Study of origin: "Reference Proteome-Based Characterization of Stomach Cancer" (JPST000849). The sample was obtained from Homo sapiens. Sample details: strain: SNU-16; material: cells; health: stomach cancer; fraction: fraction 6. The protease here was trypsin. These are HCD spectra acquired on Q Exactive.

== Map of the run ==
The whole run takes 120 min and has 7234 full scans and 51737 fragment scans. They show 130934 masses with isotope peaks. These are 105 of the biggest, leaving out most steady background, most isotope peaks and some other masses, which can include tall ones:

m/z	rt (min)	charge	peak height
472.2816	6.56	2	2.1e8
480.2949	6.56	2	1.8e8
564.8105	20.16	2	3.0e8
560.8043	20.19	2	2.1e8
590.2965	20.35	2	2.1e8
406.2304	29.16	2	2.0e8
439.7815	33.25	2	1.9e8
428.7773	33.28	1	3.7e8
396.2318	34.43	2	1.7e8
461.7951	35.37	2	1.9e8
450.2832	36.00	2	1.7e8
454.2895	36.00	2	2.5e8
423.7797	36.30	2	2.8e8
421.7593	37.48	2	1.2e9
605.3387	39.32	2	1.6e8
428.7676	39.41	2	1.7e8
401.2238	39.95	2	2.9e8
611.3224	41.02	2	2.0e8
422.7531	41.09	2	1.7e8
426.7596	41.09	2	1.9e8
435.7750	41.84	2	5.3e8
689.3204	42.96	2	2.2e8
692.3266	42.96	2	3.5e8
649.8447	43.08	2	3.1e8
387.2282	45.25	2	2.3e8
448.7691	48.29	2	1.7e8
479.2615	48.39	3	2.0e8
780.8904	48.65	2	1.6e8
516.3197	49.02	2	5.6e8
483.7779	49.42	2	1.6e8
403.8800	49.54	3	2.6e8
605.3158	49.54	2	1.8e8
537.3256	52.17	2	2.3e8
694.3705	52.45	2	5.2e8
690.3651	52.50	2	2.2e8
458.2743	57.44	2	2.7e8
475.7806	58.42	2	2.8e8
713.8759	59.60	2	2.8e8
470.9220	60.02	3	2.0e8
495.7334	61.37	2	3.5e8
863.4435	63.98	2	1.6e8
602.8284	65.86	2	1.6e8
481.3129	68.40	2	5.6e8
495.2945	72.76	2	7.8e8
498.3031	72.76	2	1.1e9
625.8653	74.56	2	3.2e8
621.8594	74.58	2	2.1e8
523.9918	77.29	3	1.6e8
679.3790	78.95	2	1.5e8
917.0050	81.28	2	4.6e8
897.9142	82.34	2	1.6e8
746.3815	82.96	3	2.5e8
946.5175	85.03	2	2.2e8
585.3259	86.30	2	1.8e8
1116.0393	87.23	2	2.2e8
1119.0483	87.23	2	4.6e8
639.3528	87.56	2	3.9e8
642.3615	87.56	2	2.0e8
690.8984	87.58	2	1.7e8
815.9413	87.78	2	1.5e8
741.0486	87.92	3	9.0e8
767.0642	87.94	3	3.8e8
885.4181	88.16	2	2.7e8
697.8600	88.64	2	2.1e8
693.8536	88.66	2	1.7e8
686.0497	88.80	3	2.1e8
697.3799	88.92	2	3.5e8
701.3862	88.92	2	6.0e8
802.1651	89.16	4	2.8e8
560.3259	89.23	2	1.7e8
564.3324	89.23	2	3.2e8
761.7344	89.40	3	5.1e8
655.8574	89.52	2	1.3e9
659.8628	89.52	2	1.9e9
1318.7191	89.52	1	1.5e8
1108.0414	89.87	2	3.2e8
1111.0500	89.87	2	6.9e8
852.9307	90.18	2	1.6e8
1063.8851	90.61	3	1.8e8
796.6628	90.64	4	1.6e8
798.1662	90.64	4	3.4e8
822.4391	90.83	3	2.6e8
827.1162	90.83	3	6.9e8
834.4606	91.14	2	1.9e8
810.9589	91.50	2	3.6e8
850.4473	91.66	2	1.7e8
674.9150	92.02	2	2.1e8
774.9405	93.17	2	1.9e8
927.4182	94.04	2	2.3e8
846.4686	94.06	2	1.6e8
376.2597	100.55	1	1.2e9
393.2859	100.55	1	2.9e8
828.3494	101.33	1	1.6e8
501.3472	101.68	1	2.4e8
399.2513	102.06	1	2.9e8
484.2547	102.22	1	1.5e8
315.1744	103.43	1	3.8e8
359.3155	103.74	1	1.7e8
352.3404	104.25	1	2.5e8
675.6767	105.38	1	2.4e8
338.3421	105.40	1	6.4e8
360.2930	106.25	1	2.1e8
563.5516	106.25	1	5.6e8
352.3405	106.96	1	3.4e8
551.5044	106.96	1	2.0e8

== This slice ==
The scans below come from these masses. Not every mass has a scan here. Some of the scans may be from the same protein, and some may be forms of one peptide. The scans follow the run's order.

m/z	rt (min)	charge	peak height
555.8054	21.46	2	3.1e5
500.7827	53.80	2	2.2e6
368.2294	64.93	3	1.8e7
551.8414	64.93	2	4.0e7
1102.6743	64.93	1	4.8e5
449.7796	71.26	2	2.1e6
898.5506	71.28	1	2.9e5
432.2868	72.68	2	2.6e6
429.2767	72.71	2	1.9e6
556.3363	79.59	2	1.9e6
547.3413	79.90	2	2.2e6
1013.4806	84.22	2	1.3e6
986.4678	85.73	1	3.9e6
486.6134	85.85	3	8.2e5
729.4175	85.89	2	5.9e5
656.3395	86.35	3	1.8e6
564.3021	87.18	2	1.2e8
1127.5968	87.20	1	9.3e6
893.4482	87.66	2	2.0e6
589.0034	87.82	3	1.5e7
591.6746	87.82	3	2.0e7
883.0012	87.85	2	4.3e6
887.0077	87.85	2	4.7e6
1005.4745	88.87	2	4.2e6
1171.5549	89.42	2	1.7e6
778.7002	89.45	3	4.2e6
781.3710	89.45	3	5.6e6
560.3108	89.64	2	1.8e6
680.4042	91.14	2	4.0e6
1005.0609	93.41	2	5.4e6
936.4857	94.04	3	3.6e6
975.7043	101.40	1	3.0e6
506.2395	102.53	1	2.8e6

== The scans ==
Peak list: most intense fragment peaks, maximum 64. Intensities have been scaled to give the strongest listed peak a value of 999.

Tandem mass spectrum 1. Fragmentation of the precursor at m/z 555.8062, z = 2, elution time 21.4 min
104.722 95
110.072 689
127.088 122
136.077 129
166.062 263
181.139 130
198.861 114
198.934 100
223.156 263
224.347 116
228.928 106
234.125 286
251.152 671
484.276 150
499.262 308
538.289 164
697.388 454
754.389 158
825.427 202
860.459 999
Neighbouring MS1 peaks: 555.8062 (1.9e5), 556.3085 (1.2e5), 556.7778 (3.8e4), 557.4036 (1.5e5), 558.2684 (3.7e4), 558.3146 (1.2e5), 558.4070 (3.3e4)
Top candidate: LHYNVTTTR(+6)
ID confidence: confident, 99%
Annotation:
- 110.07: immonium H
- 136.08: immonium Y
- 181.14: y1
- 223.16: a2
- 251.15: b2
- 484.28: y4
- 499.26: y8++
- 697.39: y6
- 860.46: y7

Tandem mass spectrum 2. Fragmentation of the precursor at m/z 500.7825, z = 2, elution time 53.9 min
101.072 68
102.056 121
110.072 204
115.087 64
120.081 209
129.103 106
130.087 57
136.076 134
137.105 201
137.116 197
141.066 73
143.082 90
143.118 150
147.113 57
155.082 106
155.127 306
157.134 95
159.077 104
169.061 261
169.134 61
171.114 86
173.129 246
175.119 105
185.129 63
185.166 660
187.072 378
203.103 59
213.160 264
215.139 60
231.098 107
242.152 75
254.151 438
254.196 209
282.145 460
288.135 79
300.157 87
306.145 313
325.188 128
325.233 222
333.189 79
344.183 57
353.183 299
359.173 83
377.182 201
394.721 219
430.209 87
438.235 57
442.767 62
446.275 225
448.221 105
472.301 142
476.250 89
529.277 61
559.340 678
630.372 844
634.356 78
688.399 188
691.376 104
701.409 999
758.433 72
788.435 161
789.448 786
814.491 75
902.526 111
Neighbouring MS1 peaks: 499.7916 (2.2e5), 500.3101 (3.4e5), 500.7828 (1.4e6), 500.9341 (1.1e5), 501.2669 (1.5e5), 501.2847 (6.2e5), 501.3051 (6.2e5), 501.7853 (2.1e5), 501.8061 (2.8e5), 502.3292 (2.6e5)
Top candidate: EGIAASFAVK(+8)
ID confidence: confident, 99%
Annotation:
- 102.06: a1
- 115.09: internal AA-CO
- 120.08: immonium F
- 137.12: y1-H2O
- 143.08: internal AA
- 143.12: internal GI-CO
- 155.13: y1
- 157.13: internal IA-CO
- 159.08: a2
- 169.06: b2-H2O
- 171.11: internal GI
- 185.13: internal IA
- 187.07: b2
- 242.15: internal GIA
- 254.20: y2
- 282.15: b3-H2O
- 288.14: internal ASF-H2O
- 300.16: b3
- 306.15: internal ASF
- 325.23: y3
- 353.18: b4-H2O
- 377.18: internal AASF
- 472.30: y4
- 559.34: y5
- 630.37: y6
- 701.41: y7
- 814.49: y8

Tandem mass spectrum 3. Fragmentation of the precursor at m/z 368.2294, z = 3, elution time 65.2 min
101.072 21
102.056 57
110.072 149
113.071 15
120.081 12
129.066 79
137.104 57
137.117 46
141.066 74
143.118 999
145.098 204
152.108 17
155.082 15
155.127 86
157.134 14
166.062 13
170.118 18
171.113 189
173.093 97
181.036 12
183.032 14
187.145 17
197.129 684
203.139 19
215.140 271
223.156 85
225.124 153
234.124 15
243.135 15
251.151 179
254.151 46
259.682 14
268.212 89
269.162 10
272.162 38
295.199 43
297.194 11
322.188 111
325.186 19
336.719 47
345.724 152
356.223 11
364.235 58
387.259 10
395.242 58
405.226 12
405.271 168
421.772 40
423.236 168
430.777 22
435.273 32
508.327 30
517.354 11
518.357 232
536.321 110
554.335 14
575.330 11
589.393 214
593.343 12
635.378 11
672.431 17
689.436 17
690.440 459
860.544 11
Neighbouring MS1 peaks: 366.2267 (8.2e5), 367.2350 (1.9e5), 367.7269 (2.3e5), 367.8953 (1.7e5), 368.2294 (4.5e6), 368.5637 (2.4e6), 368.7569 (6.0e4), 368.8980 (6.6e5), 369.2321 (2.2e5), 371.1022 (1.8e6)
Top candidate: ELGITALHIK(+8)
ID confidence: confident, 99%
Annotation:
- 102.06: a1
- 110.07: immonium H
- 137.12: y1-H2O
- 155.13: y1
- 203.14: y3++
- 215.14: a2
- 225.12: b2-H2O
- 243.14: b2
- 259.68: y4++
- 268.21: y2
- 272.16: a3
- 295.20: y5++
- 322.19: internal ALH
- 336.72: y6-H2O++
- 345.72: y6++
- 364.24: internal LHI
- 387.26: y3-H2O
- 405.27: y3
- 421.77: y8-H2O++
- 423.24: internal TALH
- 430.78: y8++
- 435.27: internal ALHI
- 518.36: y4
- 589.39: y5
- 672.43: y6-H2O
- 690.44: y6
- 860.54: y8

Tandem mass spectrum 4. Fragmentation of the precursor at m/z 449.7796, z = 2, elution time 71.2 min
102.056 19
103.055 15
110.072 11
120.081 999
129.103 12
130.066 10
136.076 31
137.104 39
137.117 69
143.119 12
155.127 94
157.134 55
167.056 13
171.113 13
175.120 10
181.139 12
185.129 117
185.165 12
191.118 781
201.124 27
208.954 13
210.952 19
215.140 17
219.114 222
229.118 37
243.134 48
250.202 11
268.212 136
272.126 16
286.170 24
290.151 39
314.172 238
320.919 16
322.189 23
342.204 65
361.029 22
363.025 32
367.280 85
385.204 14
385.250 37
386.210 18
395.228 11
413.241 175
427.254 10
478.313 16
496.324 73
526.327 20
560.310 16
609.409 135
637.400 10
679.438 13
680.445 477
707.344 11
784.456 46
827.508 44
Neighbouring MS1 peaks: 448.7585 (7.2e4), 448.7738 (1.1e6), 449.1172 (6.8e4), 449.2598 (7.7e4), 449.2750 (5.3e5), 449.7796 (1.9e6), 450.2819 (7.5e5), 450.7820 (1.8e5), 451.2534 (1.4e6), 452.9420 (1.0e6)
Top candidate: AFALEVIK(+8)
ID confidence: confident, 99%
Annotation:
- 102.06: immonium E
- 120.08: immonium F
- 137.12: y1-H2O
- 155.13: y1
- 157.13: internal AL-CO
- 185.13: internal AL
- 191.12: a2
- 201.12: internal EV-CO
- 215.14: internal LE-CO
- 219.11: b2
- 229.12: internal EV
- 243.13: internal LE
- 250.20: y2-H2O
- 268.21: y2
- 290.15: b3
- 314.17: internal ALE
- 342.20: internal LEV
- 367.28: y3
- 413.24: internal ALEV
- 478.31: y4-H2O
- 496.32: y4
- 609.41: y5
- 680.45: y6
- 827.51: y7

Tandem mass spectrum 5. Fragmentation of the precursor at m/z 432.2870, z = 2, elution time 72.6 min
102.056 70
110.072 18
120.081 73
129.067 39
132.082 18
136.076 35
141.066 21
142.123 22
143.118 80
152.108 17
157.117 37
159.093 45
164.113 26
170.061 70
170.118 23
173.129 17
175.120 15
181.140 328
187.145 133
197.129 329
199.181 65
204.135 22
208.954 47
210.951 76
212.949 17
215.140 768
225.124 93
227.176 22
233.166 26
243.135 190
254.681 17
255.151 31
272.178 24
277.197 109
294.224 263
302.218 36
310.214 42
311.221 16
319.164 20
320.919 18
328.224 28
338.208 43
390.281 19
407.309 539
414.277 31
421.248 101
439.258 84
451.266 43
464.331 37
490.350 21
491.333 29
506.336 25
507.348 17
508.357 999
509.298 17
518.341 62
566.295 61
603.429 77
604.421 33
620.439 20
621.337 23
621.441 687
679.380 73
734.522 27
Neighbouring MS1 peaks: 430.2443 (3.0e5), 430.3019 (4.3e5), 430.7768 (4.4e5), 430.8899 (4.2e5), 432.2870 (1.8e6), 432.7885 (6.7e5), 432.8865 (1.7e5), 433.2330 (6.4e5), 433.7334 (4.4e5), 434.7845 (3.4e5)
Top candidate: ELLTLIR(+6)
ID confidence: possible, 50%
Other contenders: ELLTIIR(+6), possible, 50%
Annotation under the best match:
- 102.06: a1
- 164.11: y1-NH3
- 181.14: y1
- 199.18: internal LL-CO
- 215.14: a2
- 225.12: b2-H2O
- 227.18: internal LL
- 243.14: b2
- 254.68: y4++
- 277.20: y2-NH3
- 294.22: y2
- 302.22: y5-H2O++
- 311.22: y5++
- 328.22: a3
- 338.21: b3-H2O
- 390.28: y3-NH3
- 407.31: y3
- 439.26: b4-H2O
- 490.35: y4-H2O
- 491.33: y4-NH3
- 508.36: y4
- 603.43: y5-H2O
- 621.44: y5
- 734.52: y6

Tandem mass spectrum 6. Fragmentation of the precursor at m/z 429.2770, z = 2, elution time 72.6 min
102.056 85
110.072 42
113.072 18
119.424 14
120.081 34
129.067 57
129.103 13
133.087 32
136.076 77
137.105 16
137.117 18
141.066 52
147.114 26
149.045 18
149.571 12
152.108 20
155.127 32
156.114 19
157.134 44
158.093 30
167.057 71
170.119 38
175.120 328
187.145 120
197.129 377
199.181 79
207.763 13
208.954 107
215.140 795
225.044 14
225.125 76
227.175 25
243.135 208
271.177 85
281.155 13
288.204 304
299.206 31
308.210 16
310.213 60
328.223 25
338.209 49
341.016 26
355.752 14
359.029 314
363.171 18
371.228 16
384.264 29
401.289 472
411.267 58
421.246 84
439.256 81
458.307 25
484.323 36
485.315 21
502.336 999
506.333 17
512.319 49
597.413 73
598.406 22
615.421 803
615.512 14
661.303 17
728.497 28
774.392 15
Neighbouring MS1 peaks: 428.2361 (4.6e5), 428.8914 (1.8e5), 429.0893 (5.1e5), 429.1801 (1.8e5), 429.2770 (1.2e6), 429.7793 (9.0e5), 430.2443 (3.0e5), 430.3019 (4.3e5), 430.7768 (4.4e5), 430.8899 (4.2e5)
Top candidate: ELLTIIR
ID confidence: likely, 65%
Other contenders: ELLTLIR, unlikely, 35%
Annotation under the best match:
- 102.06: a1
- 158.09: y1-NH3
- 175.12: y1
- 199.18: internal LL-CO
- 215.14: a2
- 225.13: b2-H2O
- 227.18: internal LL
- 243.14: b2
- 271.18: y2-NH3
- 288.20: y2
- 299.21: y5-H2O++
- 308.21: y5++
- 328.22: a3
- 338.21: b3-H2O
- 355.75: y6-H2O++
- 384.26: y3-NH3
- 401.29: y3
- 439.26: b4-H2O
- 484.32: y4-H2O
- 502.34: y4
- 597.41: y5-H2O
- 615.42: y5

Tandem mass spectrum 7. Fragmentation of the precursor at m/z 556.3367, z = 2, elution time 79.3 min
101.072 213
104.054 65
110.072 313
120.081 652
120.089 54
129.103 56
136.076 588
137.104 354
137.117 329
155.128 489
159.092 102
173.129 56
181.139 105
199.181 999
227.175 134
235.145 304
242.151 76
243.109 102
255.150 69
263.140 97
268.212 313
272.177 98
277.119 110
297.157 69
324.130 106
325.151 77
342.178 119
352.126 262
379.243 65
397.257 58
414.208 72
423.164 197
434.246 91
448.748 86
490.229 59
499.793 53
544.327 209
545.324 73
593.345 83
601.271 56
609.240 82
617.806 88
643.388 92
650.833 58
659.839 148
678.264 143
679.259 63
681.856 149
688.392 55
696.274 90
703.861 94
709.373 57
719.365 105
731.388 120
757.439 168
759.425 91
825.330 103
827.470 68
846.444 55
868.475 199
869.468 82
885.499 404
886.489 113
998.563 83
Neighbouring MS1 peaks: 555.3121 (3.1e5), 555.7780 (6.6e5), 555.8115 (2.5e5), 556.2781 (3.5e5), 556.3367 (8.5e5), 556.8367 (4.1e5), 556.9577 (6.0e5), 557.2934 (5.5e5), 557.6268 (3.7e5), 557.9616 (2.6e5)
Top candidate: LIQNVFEIK(+8)
ID confidence: confident, 99%
Annotation:
- 101.07: immonium Q
- 120.08: immonium F
- 137.12: y1-H2O
- 155.13: y1
- 199.18: a2
- 227.18: b2
- 268.21: y2
- 342.18: internal QNV
- 379.24: y3-H2O
- 397.26: y3
- 434.25: y7-H2O++
- 490.23: internal NVFE
- 499.79: y8++
- 544.33: y4
- 643.39: y5
- 757.44: y6
- 868.48: y7-NH3
- 885.50: y7
- 998.56: y8

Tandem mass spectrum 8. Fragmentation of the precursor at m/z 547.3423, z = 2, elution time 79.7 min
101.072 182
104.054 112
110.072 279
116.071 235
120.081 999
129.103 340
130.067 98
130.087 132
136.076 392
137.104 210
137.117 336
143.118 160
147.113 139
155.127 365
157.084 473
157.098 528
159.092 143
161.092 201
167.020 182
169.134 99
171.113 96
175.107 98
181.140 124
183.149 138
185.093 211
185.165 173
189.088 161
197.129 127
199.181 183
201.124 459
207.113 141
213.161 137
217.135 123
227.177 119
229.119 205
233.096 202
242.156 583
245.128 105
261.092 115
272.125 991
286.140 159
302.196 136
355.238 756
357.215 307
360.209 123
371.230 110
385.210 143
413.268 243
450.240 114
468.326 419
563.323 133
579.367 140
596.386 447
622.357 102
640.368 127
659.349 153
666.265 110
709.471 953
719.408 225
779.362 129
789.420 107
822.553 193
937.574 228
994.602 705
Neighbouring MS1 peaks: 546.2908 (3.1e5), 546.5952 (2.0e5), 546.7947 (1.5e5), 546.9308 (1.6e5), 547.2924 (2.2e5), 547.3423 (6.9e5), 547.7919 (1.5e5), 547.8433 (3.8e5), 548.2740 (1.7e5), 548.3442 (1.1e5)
Top candidate: VGDIIQIISK(+8)
ID confidence: confident, 99%
Annotation:
- 101.07: immonium Q
- 129.10: a2
- 137.12: y1-H2O
- 155.13: y1
- 157.10: b2
- 199.18: internal II-CO
- 201.12: internal IS
- 227.18: internal II
- 229.12: internal DI
- 242.16: y2
- 272.13: b3
- 286.14: internal GDI
- 355.24: y3
- 357.22: a4
- 385.21: b4
- 468.33: y4
- 579.37: y5-NH3
- 596.39: y5
- 709.47: y6
- 822.55: y7
- 937.57: y8
- 994.60: y9

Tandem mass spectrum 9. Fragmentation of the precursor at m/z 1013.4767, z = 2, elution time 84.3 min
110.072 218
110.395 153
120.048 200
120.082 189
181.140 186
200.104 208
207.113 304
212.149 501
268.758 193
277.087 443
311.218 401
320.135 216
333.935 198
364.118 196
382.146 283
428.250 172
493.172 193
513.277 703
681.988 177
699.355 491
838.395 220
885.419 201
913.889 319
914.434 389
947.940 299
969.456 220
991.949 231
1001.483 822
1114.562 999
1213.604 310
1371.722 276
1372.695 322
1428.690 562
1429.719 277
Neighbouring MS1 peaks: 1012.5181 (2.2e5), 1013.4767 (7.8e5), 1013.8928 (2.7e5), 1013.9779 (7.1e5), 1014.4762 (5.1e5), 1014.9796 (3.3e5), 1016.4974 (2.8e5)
Top candidate: SFM(ox)ESGGTVLSTNWSDVGK(+8)
ID confidence: confident, 99%
Annotation:
- 120.08: immonium F
- 207.11: a2
- 212.15: y2
- 277.09: internal M(ox)E
- 311.22: y3
- 364.12: internal M(ox)ES
- 382.15: b3
- 493.17: b4-H2O
- 513.28: y5
- 699.36: y6
- 914.43: y8
- 1001.48: y9
- 1114.56: y10
- 1371.72: y13

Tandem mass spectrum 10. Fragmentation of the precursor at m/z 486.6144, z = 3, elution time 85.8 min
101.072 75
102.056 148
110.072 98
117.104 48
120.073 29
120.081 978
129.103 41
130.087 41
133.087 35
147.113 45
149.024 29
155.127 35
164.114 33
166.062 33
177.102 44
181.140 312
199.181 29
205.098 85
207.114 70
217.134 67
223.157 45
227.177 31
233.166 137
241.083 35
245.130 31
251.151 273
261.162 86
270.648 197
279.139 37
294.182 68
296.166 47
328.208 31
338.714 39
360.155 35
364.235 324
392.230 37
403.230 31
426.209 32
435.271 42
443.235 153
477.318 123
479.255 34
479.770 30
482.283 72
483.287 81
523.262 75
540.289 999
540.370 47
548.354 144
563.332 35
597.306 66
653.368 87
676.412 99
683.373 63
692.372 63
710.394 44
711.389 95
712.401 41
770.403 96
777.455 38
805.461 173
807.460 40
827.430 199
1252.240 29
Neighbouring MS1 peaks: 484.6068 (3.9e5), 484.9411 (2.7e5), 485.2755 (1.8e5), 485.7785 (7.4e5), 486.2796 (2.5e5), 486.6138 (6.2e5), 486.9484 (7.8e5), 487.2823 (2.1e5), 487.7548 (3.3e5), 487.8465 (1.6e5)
Top candidate: LHLIAQELPFDR(+6)
ID confidence: confident, 99%
Annotation:
- 101.07: immonium Q
- 102.06: immonium E
- 110.07: immonium H
- 120.08: immonium F
- 164.11: y1-NH3
- 181.14: y1
- 199.18: internal LI-CO
- 217.13: internal PF-CO
- 223.16: a2
- 227.18: internal LI
- 245.13: internal PF
- 251.15: b2
- 270.65: y4++
- 279.14: y2-NH3
- 296.17: y2
- 338.71: b6++
- 360.16: internal PFD
- 364.24: b3
- 403.23: b7++
- 426.21: y3-NH3
- 435.27: internal HLIA
- 443.24: y3
- 477.32: b4
- 523.26: y4-NH3
- 540.29: y4
- 548.35: b5
- 653.37: y5
- 676.41: b6
- 805.46: b7

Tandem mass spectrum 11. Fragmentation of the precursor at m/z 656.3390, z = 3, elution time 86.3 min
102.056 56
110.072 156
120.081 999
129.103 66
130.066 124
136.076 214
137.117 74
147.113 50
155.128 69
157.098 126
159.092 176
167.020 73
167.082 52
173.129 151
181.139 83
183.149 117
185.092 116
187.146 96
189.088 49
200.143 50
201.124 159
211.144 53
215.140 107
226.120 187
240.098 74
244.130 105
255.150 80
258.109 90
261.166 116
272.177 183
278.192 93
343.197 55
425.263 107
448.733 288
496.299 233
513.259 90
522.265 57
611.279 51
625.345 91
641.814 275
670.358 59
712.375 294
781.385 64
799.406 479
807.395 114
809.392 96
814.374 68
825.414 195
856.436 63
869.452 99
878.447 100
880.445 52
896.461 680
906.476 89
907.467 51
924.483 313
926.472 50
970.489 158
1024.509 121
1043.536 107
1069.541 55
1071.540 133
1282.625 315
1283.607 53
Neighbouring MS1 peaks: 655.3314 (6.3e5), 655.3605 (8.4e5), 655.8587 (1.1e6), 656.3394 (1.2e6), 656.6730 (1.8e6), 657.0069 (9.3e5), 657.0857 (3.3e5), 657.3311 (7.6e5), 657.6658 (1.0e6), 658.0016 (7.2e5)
Top candidate: GDTLSHTLVFPSSEAFPR(+6)
ID confidence: confident, 99%
Annotation:
- 102.06: immonium E
- 110.07: immonium H
- 120.08: immonium F
- 157.10: internal PS-CO
- 167.08: internal PS-H2O
- 173.13: internal LS-CO
- 181.14: y1
- 185.09: internal PS
- 187.15: internal TL-CO
- 201.12: internal LS
- 215.14: internal TL
- 261.17: y2-NH3
- 278.19: y2
- 425.26: y3
- 448.73: y8++
- 496.30: y4
- 513.26: y9-H2O++
- 522.27: y9++
- 611.28: b6
- 625.35: y5
- 670.36: y12-NH3++
- 712.38: y6
- 799.41: y7
- 807.40: b8-H2O
- 825.41: b8
- 878.45: y8-H2O
- 896.46: y8
- 906.48: b9-H2O
- 924.48: b9
- 1043.54: y9
- 1071.54: b10

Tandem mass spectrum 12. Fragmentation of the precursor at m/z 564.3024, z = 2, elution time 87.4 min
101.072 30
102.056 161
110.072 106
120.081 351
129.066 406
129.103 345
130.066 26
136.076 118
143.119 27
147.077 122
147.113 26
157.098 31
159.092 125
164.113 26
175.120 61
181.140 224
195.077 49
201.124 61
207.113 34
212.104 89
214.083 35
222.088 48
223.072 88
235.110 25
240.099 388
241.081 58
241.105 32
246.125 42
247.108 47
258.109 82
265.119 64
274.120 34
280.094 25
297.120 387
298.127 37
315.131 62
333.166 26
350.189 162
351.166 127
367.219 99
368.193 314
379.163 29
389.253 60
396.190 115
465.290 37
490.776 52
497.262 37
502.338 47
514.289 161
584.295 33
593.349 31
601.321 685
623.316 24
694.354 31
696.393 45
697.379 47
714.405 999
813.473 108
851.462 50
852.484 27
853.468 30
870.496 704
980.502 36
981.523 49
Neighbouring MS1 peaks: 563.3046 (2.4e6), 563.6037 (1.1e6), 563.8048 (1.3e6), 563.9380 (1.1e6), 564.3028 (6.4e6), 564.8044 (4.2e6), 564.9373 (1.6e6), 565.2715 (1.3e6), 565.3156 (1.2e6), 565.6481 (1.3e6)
Top candidate: EQGVLSFWR(+6)
ID confidence: confident, 99%
Annotation:
- 101.07: immonium Q
- 102.06: a1
- 120.08: immonium F
- 129.10: internal GV-CO
- 157.10: internal GV
- 159.09: immonium W
- 164.11: y1-NH3
- 181.14: y1
- 201.12: internal LS
- 207.11: internal SF-CO
- 235.11: internal SF
- 240.10: b2-H2O
- 241.08: b2-NH3
- 258.11: b2
- 297.12: b3-H2O
- 315.13: b3
- 350.19: y2-NH3
- 367.22: y2
- 396.19: b4-H2O
- 490.78: y8-H2O++
- 497.26: y3-NH3
- 514.29: y3
- 584.30: y4-NH3
- 601.32: y4
- 696.39: y5-H2O
- 697.38: y5-NH3
- 714.41: y5
- 813.47: y6
- 852.48: y7-H2O
- 853.47: y7-NH3
- 870.50: y7
- 981.52: y8-NH3

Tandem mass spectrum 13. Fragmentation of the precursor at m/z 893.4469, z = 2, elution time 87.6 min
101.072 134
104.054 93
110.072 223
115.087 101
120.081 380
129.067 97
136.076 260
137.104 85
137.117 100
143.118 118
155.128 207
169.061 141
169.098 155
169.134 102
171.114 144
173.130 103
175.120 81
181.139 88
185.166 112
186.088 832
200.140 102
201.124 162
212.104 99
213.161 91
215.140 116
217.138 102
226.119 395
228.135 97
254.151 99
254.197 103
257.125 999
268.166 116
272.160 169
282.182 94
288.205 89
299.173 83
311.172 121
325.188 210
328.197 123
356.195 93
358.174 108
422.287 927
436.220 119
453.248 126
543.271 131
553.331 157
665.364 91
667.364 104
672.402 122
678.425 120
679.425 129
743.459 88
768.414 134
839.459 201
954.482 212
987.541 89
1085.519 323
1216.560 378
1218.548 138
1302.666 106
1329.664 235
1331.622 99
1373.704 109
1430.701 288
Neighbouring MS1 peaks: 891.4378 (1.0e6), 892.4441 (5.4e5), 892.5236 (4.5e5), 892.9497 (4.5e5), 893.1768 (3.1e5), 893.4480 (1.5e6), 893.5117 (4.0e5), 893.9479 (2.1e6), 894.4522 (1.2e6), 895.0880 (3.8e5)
Top candidate: GQAVTLMMDATNMPAVK(+8)
ID confidence: confident, 99%
Annotation:
- 101.07: immonium Q
- 104.05: immonium M
- 137.12: y1-H2O
- 143.12: internal AV-CO
- 155.13: y1
- 169.06: b2-NH3
- 169.10: internal PA
- 171.11: internal AV
- 173.13: internal VT-CO
- 186.09: b2
- 201.12: internal VT
- 215.14: internal TL
- 254.15: internal AVT-H2O
- 254.20: y2
- 257.13: b3
- 268.17: internal PAV
- 272.16: internal AVT
- 299.17: internal QAV
- 328.20: a4
- 356.20: b4
- 422.29: y4
- 543.27: y10++
- 553.33: y5
- 667.36: y6
- 768.41: y7
- 839.46: y8
- 954.48: y9
- 1085.52: y10
- 1216.56: y11
- 1329.66: y12
- 1430.70: y13

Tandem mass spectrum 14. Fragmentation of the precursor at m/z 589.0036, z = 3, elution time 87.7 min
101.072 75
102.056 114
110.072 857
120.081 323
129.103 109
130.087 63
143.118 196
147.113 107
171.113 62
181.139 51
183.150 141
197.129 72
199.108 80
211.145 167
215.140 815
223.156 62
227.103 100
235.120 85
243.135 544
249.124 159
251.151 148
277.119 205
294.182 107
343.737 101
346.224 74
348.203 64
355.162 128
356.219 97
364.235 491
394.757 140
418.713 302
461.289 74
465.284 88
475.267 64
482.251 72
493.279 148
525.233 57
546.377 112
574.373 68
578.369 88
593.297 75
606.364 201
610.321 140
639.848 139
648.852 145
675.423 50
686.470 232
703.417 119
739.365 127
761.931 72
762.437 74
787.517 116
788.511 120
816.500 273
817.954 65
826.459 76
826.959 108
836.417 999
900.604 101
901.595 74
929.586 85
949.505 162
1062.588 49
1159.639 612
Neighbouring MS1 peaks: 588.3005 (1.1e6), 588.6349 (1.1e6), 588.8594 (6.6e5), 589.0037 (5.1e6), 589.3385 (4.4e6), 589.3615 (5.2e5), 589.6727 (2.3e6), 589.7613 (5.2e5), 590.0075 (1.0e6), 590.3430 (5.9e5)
Top candidate: LELLHPIIPEQSTFK
ID confidence: confident, 99%
Annotation:
- 101.07: immonium Q
- 102.06: immonium E
- 110.07: immonium H
- 120.08: immonium F
- 129.10: y1-H2O
- 130.09: y1-NH3
- 147.11: y1
- 183.15: internal PI-CO
- 199.11: internal PE-CO
- 211.15: internal PI
- 215.14: a2
- 223.16: internal LH-CO
- 227.10: internal PE
- 235.12: internal HP
- 243.14: b2
- 249.12: internal TF
- 251.15: internal LH
- 294.18: y2
- 348.20: internal LHP
- 355.16: internal PEQ
- 356.22: b3
- 364.24: internal LLH
- 418.71: y7++
- 461.29: internal LLHP
- 493.28: internal ELLH
- 578.37: a5
- 593.30: y5-NH3
- 606.36: b5
- 610.32: y5
- 639.85: y11-H2O++
- 648.85: y11++
- 675.42: a6
- 703.42: b6
- 739.37: y6
- 761.93: y13++
- 762.44: y13++ 13C
- 788.51: a7
- 816.50: b7
- 826.46: y14++
- 826.96: y14++ 13C
- 836.42: y7
- 901.60: a8
- 929.59: b8
- 949.51: y8
- 1062.59: y9
- 1159.64: y10

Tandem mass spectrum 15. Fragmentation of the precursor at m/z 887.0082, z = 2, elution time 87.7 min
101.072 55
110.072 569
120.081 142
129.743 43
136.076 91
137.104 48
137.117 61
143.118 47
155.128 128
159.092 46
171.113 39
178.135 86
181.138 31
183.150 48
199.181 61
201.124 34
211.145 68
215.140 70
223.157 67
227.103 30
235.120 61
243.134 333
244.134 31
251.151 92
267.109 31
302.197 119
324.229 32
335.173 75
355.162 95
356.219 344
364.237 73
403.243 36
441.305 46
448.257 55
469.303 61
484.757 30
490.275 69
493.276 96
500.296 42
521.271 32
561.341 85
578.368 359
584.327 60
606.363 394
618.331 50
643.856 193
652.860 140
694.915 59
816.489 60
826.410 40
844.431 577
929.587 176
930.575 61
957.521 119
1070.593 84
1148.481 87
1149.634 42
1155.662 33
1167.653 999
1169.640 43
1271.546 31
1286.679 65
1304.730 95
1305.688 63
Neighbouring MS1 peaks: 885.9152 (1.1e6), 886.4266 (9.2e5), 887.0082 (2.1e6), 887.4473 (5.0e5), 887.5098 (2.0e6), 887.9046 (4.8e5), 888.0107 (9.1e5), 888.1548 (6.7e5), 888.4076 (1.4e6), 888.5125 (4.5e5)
Relative to scan 14, this peptide measures about 8.01 Da heavier. Shared peaks include that scan's b2, b3, b5, b7 and b8. Shifted by that mass: that scan's y1 to 155.13, y2 to 302.20, y5 to 618.33, y7 to 844.43, y8 to 957.52.
Top candidate: LELLHPIIPEQSTFK(+8)
ID confidence: confident, 99%
Annotation:
- 101.07: immonium Q
- 110.07: immonium H
- 120.08: immonium F
- 137.12: y1-H2O
- 155.13: y1
- 183.15: internal PI-CO
- 211.15: internal PI
- 215.14: a2
- 223.16: internal LH-CO
- 227.10: internal PE
- 235.12: internal HP
- 243.13: b2
- 251.15: internal LH
- 302.20: y2
- 324.23: internal PII
- 355.16: internal PEQ
- 356.22: b3
- 364.24: internal LLH
- 403.24: y3
- 441.31: a4
- 469.30: b4
- 490.28: y4
- 493.28: internal ELLH
- 578.37: a5
- 584.33: y10++
- 606.36: b5
- 618.33: y5
- 643.86: y11-H2O++
- 652.86: y11++
- 816.49: b7
- 826.41: y7-H2O
- 844.43: y7
- 929.59: b8
- 957.52: y8
- 1070.59: y9
- 1149.63: y10-H2O
- 1167.65: y10

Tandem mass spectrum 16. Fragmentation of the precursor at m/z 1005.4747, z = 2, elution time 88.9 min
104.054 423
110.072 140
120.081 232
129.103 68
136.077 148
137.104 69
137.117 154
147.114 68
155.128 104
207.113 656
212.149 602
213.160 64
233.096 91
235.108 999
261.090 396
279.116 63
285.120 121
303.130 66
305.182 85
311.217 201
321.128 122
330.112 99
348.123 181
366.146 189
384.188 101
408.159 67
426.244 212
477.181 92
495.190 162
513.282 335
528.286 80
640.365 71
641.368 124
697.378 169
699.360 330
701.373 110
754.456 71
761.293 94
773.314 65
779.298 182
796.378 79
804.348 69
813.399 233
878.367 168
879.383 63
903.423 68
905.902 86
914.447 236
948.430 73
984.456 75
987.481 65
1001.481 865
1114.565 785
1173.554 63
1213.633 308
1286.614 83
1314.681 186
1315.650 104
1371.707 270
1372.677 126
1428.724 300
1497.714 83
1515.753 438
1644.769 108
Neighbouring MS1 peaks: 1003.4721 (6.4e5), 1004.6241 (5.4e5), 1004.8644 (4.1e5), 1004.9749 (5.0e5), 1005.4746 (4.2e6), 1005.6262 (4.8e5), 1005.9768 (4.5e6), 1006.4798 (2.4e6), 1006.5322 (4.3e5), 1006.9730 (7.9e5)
Compared with scan 9, the neutral mass is about 16.00 Da lighter. Recurring here: scan 9's y2, y3, y5, y6, y8, y9, y10 and y13. Shifted by that mass: that scan's b3 to 366.15.
Top candidate: SFMESGGTVLSTNWSDVGK(+8)
ID confidence: confident, 99%
Annotation:
- 104.05: immonium M
- 120.08: immonium F
- 137.12: y1-H2O
- 155.13: y1
- 207.11: a2
- 212.15: y2
- 213.16: internal VL
- 233.10: internal ME-CO
- 235.11: b2
- 261.09: internal ME
- 279.12: internal FM
- 285.12: internal STN-H2O
- 303.13: internal STN
- 311.22: y3
- 330.11: internal MES-H2O
- 348.12: internal MES
- 366.15: b3
- 408.16: internal FME
- 426.24: y4
- 477.18: b4-H2O
- 495.19: b4
- 513.28: y5
- 699.36: y6
- 779.30: b8-H2O
- 796.38: y7-NH3
- 813.40: y7
- 878.37: b9-H2O
- 914.45: y8
- 984.46: y9-NH3
- 1001.48: y9
- 1114.57: y10
- 1213.63: y11
- 1314.68: y12
- 1371.71: y13
- 1428.72: y14
- 1515.75: y15

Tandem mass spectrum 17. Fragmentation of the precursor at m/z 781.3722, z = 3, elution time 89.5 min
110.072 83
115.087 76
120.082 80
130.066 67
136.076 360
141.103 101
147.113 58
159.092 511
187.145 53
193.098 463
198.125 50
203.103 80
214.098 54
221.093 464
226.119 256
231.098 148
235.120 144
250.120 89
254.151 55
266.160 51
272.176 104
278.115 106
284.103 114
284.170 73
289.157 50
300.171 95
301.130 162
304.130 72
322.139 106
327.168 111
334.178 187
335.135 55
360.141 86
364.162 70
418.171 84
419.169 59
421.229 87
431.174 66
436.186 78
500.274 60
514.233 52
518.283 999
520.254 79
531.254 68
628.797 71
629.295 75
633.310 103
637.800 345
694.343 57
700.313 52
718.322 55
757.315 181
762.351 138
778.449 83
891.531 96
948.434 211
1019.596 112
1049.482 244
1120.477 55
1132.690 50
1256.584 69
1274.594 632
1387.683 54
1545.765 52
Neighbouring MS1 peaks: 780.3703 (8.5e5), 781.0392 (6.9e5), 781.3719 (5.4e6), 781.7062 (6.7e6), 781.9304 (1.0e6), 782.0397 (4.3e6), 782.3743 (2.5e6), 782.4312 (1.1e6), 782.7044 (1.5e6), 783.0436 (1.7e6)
Top candidate: GYIWNYGTLPQTWEDPHEK(+8)
ID confidence: confident, 99%
Annotation:
- 110.07: immonium H
- 136.08: immonium Y
- 159.09: immonium W
- 193.10: a2
- 198.13: internal PQ-CO
- 221.09: b2
- 226.12: internal PQ
- 235.12: internal PH
- 250.12: internal NY-CO
- 266.16: y2-H2O
- 272.18: internal IW-CO
- 278.12: internal NY
- 284.17: y2
- 300.17: internal IW
- 301.13: internal WN
- 304.13: internal YGT-H2O
- 322.14: internal YGT
- 327.17: internal PQT
- 334.18: b3
- 335.14: internal NYG
- 364.16: internal PHE
- 421.23: y3
- 436.19: internal NYGT
- 500.27: y4-H2O
- 518.28: y4
- 520.25: b4
- 628.80: y10-H2O++
- 629.30: y10-H2O++ 13C
- 633.31: y5
- 637.80: y10++
- 694.34: y11++
- 757.32: internal PQTWED
- 762.35: y6
- 948.43: y7
- 1049.48: y8
- 1256.58: y10-H2O
- 1274.59: y10
- 1387.68: y11

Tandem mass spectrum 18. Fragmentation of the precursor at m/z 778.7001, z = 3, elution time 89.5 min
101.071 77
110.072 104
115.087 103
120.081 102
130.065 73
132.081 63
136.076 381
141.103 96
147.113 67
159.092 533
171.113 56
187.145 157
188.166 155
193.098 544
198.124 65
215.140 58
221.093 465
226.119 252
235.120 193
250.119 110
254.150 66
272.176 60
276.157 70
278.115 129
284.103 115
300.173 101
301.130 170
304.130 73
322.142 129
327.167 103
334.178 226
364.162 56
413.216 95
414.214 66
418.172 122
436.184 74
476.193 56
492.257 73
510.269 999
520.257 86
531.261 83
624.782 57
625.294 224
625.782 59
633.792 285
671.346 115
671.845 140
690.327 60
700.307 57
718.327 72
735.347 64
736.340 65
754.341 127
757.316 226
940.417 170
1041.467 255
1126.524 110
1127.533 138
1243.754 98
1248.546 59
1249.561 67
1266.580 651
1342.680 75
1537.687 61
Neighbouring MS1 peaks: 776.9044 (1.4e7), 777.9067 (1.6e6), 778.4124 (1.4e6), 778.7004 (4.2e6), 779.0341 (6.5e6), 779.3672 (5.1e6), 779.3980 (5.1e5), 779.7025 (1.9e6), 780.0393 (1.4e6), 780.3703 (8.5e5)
Compared with scan 17, the neutral mass is about 8.02 Da lighter. Shared peaks include scan 17's b2, b3 and b4. Moved by the same mass: scan 17's y2 to 276.16, y3 to 413.22, y4 to 510.27, y5 to 625.29, y6 to 754.34.
Top candidate: GYIWNYGTLPQTWEDPHEK
ID confidence: confident, 99%
Annotation:
- 101.07: immonium Q
- 110.07: immonium H
- 136.08: immonium Y
- 147.11: y1
- 159.09: immonium W
- 187.15: internal TL-CO
- 193.10: a2
- 198.12: internal PQ-CO
- 215.14: internal TL
- 221.09: b2
- 226.12: internal PQ
- 235.12: internal PH
- 250.12: internal NY-CO
- 272.18: internal IW-CO
- 276.16: y2
- 278.12: internal NY
- 300.17: internal IW
- 301.13: internal WN
- 304.13: internal YGT-H2O
- 322.14: internal YGT
- 327.17: internal PQT
- 334.18: b3
- 364.16: internal PHE
- 413.22: y3
- 414.21: internal IWN
- 436.18: internal NYGT
- 492.26: y4-H2O
- 510.27: y4
- 520.26: b4
- 624.78: y10-H2O++
- 625.29: y5
- 633.79: y10++
- 754.34: y6
- 757.32: internal PQTWED
- 940.42: y7
- 1041.47: y8
- 1249.56: y10-NH3
- 1266.58: y10

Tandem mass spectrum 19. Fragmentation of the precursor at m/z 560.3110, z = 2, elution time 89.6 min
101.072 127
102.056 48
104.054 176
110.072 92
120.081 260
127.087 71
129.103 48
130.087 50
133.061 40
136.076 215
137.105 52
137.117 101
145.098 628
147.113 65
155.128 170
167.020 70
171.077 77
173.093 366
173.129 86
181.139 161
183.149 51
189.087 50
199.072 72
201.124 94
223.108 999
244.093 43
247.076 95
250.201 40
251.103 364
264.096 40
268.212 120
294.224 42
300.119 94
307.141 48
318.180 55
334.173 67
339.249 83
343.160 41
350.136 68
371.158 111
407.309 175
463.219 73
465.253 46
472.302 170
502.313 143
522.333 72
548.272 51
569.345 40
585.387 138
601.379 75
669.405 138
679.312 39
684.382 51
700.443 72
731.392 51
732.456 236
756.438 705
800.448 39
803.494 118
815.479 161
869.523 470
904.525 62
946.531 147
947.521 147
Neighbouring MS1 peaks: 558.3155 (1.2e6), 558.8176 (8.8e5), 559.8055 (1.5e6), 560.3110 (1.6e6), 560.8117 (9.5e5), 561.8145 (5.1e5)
Top candidate: SYISFDILR(+6)
ID confidence: confident, 99%
Annotation:
- 120.08: immonium F
- 136.08: immonium Y
- 173.13: internal IS-CO
- 181.14: y1
- 201.12: internal IS
- 223.11: a2
- 251.10: b2
- 294.22: y2
- 350.14: internal SFD
- 407.31: y3
- 463.22: internal ISFD
- 522.33: y4
- 669.41: y5
- 756.44: y6
- 869.52: y7

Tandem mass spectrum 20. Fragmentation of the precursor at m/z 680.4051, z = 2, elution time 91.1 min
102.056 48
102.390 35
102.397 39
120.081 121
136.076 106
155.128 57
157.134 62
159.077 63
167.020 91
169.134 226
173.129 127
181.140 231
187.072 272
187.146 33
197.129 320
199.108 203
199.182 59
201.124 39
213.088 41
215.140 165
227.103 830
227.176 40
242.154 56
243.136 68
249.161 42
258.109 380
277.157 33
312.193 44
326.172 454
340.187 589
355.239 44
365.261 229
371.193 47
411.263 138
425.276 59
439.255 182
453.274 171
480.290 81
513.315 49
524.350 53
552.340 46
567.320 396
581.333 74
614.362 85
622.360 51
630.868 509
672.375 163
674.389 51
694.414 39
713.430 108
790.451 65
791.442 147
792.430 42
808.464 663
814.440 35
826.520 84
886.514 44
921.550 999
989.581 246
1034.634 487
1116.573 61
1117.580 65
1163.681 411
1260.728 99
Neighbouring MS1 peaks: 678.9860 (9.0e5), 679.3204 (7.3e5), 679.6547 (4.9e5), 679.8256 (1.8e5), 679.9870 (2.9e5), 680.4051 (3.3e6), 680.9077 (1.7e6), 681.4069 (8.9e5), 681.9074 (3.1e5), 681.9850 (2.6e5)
Top candidate: VPEILQLSDALR(+6)
ID confidence: confident, 99%
Annotation:
- 102.06: immonium E
- 159.08: internal DA-CO
- 169.13: a2
- 173.13: internal LS-CO
- 181.14: y1
- 187.07: internal DA
- 197.13: b2
- 199.11: internal PE-CO
- 199.18: internal IL-CO
- 201.12: internal LS
- 215.14: internal EI-CO
- 227.10: internal PE
- 227.18: internal IL
- 243.14: internal EI
- 326.17: b3
- 340.19: internal PEI
- 365.26: y3
- 411.26: a4
- 439.26: b4
- 453.27: internal PEIL
- 480.29: y4
- 552.34: b5
- 567.32: y5
- 581.33: internal PEILQ
- 622.36: y11-NH3++
- 630.87: y11++
- 694.41: internal PEILQL
- 790.45: y7-H2O
- 791.44: y7-NH3
- 808.46: y7
- 921.55: y8
- 1034.63: y9
- 1163.68: y10
- 1260.73: y11

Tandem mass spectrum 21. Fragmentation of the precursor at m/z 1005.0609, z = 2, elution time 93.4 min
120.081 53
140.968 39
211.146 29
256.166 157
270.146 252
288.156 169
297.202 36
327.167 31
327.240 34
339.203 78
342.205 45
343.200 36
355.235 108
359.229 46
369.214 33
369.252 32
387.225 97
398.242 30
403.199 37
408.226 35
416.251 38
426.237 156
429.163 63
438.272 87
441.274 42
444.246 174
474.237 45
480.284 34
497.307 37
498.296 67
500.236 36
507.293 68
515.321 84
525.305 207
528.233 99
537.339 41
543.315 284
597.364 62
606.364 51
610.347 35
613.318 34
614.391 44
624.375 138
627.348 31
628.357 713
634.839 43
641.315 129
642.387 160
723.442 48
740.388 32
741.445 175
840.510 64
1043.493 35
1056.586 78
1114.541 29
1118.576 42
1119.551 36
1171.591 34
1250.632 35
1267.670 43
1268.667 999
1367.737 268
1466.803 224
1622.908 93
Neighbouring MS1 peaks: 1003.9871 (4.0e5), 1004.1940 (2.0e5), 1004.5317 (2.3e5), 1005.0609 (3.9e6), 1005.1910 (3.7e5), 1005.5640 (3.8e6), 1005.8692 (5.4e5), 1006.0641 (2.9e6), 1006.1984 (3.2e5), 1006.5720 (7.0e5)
Top candidate: SSLVGVVVPDTDVLPSFAAK(+8)
ID confidence: confident, 99%
Annotation:
- 120.08: immonium F
- 211.15: internal LP
- 256.17: internal VGV
- 270.15: b3-H2O
- 288.16: b3
- 297.20: y3
- 355.24: internal VGVV
- 359.23: a4
- 369.21: b4-H2O
- 369.25: internal LVGV
- 387.23: b4
- 403.20: internal PSFA
- 416.25: a5
- 426.24: b5-H2O
- 429.16: internal PDTD
- 444.25: b5
- 474.24: internal PSFAA
- 515.32: a6
- 525.31: b6-H2O
- 528.23: internal PDTDV
- 543.32: b6
- 610.35: y6-H2O
- 614.39: a7
- 624.38: b7-H2O
- 628.36: y6
- 634.84: y12++
- 641.32: internal PDTDVL
- 642.39: b7
- 723.44: b8-H2O
- 741.45: b8
- 840.51: y8
- 1056.59: y10
- 1268.67: b13
- 1367.74: y13
- 1466.80: y14
- 1622.91: y16

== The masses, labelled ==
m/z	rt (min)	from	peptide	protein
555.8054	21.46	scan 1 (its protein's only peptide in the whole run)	LHYNVTTTR(+6)	MELK (rests on one peptide)
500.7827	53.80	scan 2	EGIAASFAVK(+8)	BZW2
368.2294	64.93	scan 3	ELGITALHIK(+8)	RPS14
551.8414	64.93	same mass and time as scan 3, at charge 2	ELGITALHIK(+8)	RPS14
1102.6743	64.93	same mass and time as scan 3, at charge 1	ELGITALHIK(+8)	RPS14
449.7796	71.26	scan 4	AFALEVIK(+8)	PPA2
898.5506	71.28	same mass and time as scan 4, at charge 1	AFALEVIK(+8)	PPA2
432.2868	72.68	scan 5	ELLTLIR(+6) (I or L uncertain)	ACOX1 (or a close relative)
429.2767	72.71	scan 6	ELLTIIR (I or L uncertain)	ACOX1 (or a close relative)
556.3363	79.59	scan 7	LIQNVFEIK(+8)	EXOC5
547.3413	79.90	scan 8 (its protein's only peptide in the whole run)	VGDIIQIISK(+8)	CASK (rests on one peptide)
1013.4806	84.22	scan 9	SFM(ox)ESGGTVLSTNWSDVGK(+8)	SUGT1
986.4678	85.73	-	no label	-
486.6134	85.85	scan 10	LHLIAQELPFDR(+6)	EXOC5
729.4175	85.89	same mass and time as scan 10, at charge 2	LHLIAQELPFDR(+6)	EXOC5
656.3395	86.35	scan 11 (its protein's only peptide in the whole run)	GDTLSHTLVFPSSEAFPR(+6)	LCMT2 (rests on one peptide)
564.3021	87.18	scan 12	EQGVLSFWR(+6)	SLC25A5 (or a close relative)
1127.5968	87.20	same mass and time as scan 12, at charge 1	EQGVLSFWR(+6)	SLC25A5 (or a close relative)
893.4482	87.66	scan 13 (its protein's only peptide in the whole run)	GQAVTLMMDATNMPAVK(+8)	FDFT1 (rests on one peptide)
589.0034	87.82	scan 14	LELLHPIIPEQSTFK	SUGT1
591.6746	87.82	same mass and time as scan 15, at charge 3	LELLHPIIPEQSTFK(+8)	SUGT1
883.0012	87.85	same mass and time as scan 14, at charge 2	LELLHPIIPEQSTFK	SUGT1
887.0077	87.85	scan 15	LELLHPIIPEQSTFK(+8)	SUGT1
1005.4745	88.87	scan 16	SFMESGGTVLSTNWSDVGK(+8)	SUGT1
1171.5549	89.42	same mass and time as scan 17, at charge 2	GYIWNYGTLPQTWEDPHEK(+8)	PPA2
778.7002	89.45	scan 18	GYIWNYGTLPQTWEDPHEK	PPA2
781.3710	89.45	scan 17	GYIWNYGTLPQTWEDPHEK(+8)	PPA2
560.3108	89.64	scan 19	SYISFDILR(+6)	CARS1
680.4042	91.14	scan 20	VPEILQLSDALR(+6)	CARS1
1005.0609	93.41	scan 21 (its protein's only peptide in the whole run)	SSLVGVVVPDTDVLPSFAAK(+8)	ACSL5 (rests on one peptide)
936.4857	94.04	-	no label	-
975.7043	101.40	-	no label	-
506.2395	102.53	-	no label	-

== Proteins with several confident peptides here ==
- Scans 4, 17 and 18: 2 peptides of Inorganic pyrophosphatase 2, mitochondrial (PPA2, Q9H2U2). These scans cover residues 137-155 and 262-269 of its 334 residues.
- Scans 5 and 6: 2 peptides of Peroxisomal acyl-coenzyme A oxidase 1 (ACOX1, Q15067). These scans cover residues 594-600 of its 660 residues. Each could also come from a close relative.
- Scans 7 and 10: 2 peptides of Exocyst complex component 5 (EXOC5, O00471). These scans cover residues 166-177 and 275-283 of its 708 residues.
- Scans 9, 14, 15 and 16: 2 peptides of Protein SGT1 homolog (SUGT1, Q9Y2Z0). These scans cover residues 222-236 and 331-349 of its 365 residues.
- Scans 19 and 20: 2 peptides of Cysteine--tRNA ligase, cytoplasmic (CARS1, P49589). These scans cover residues 70-78 and 607-618 of its 748 residues.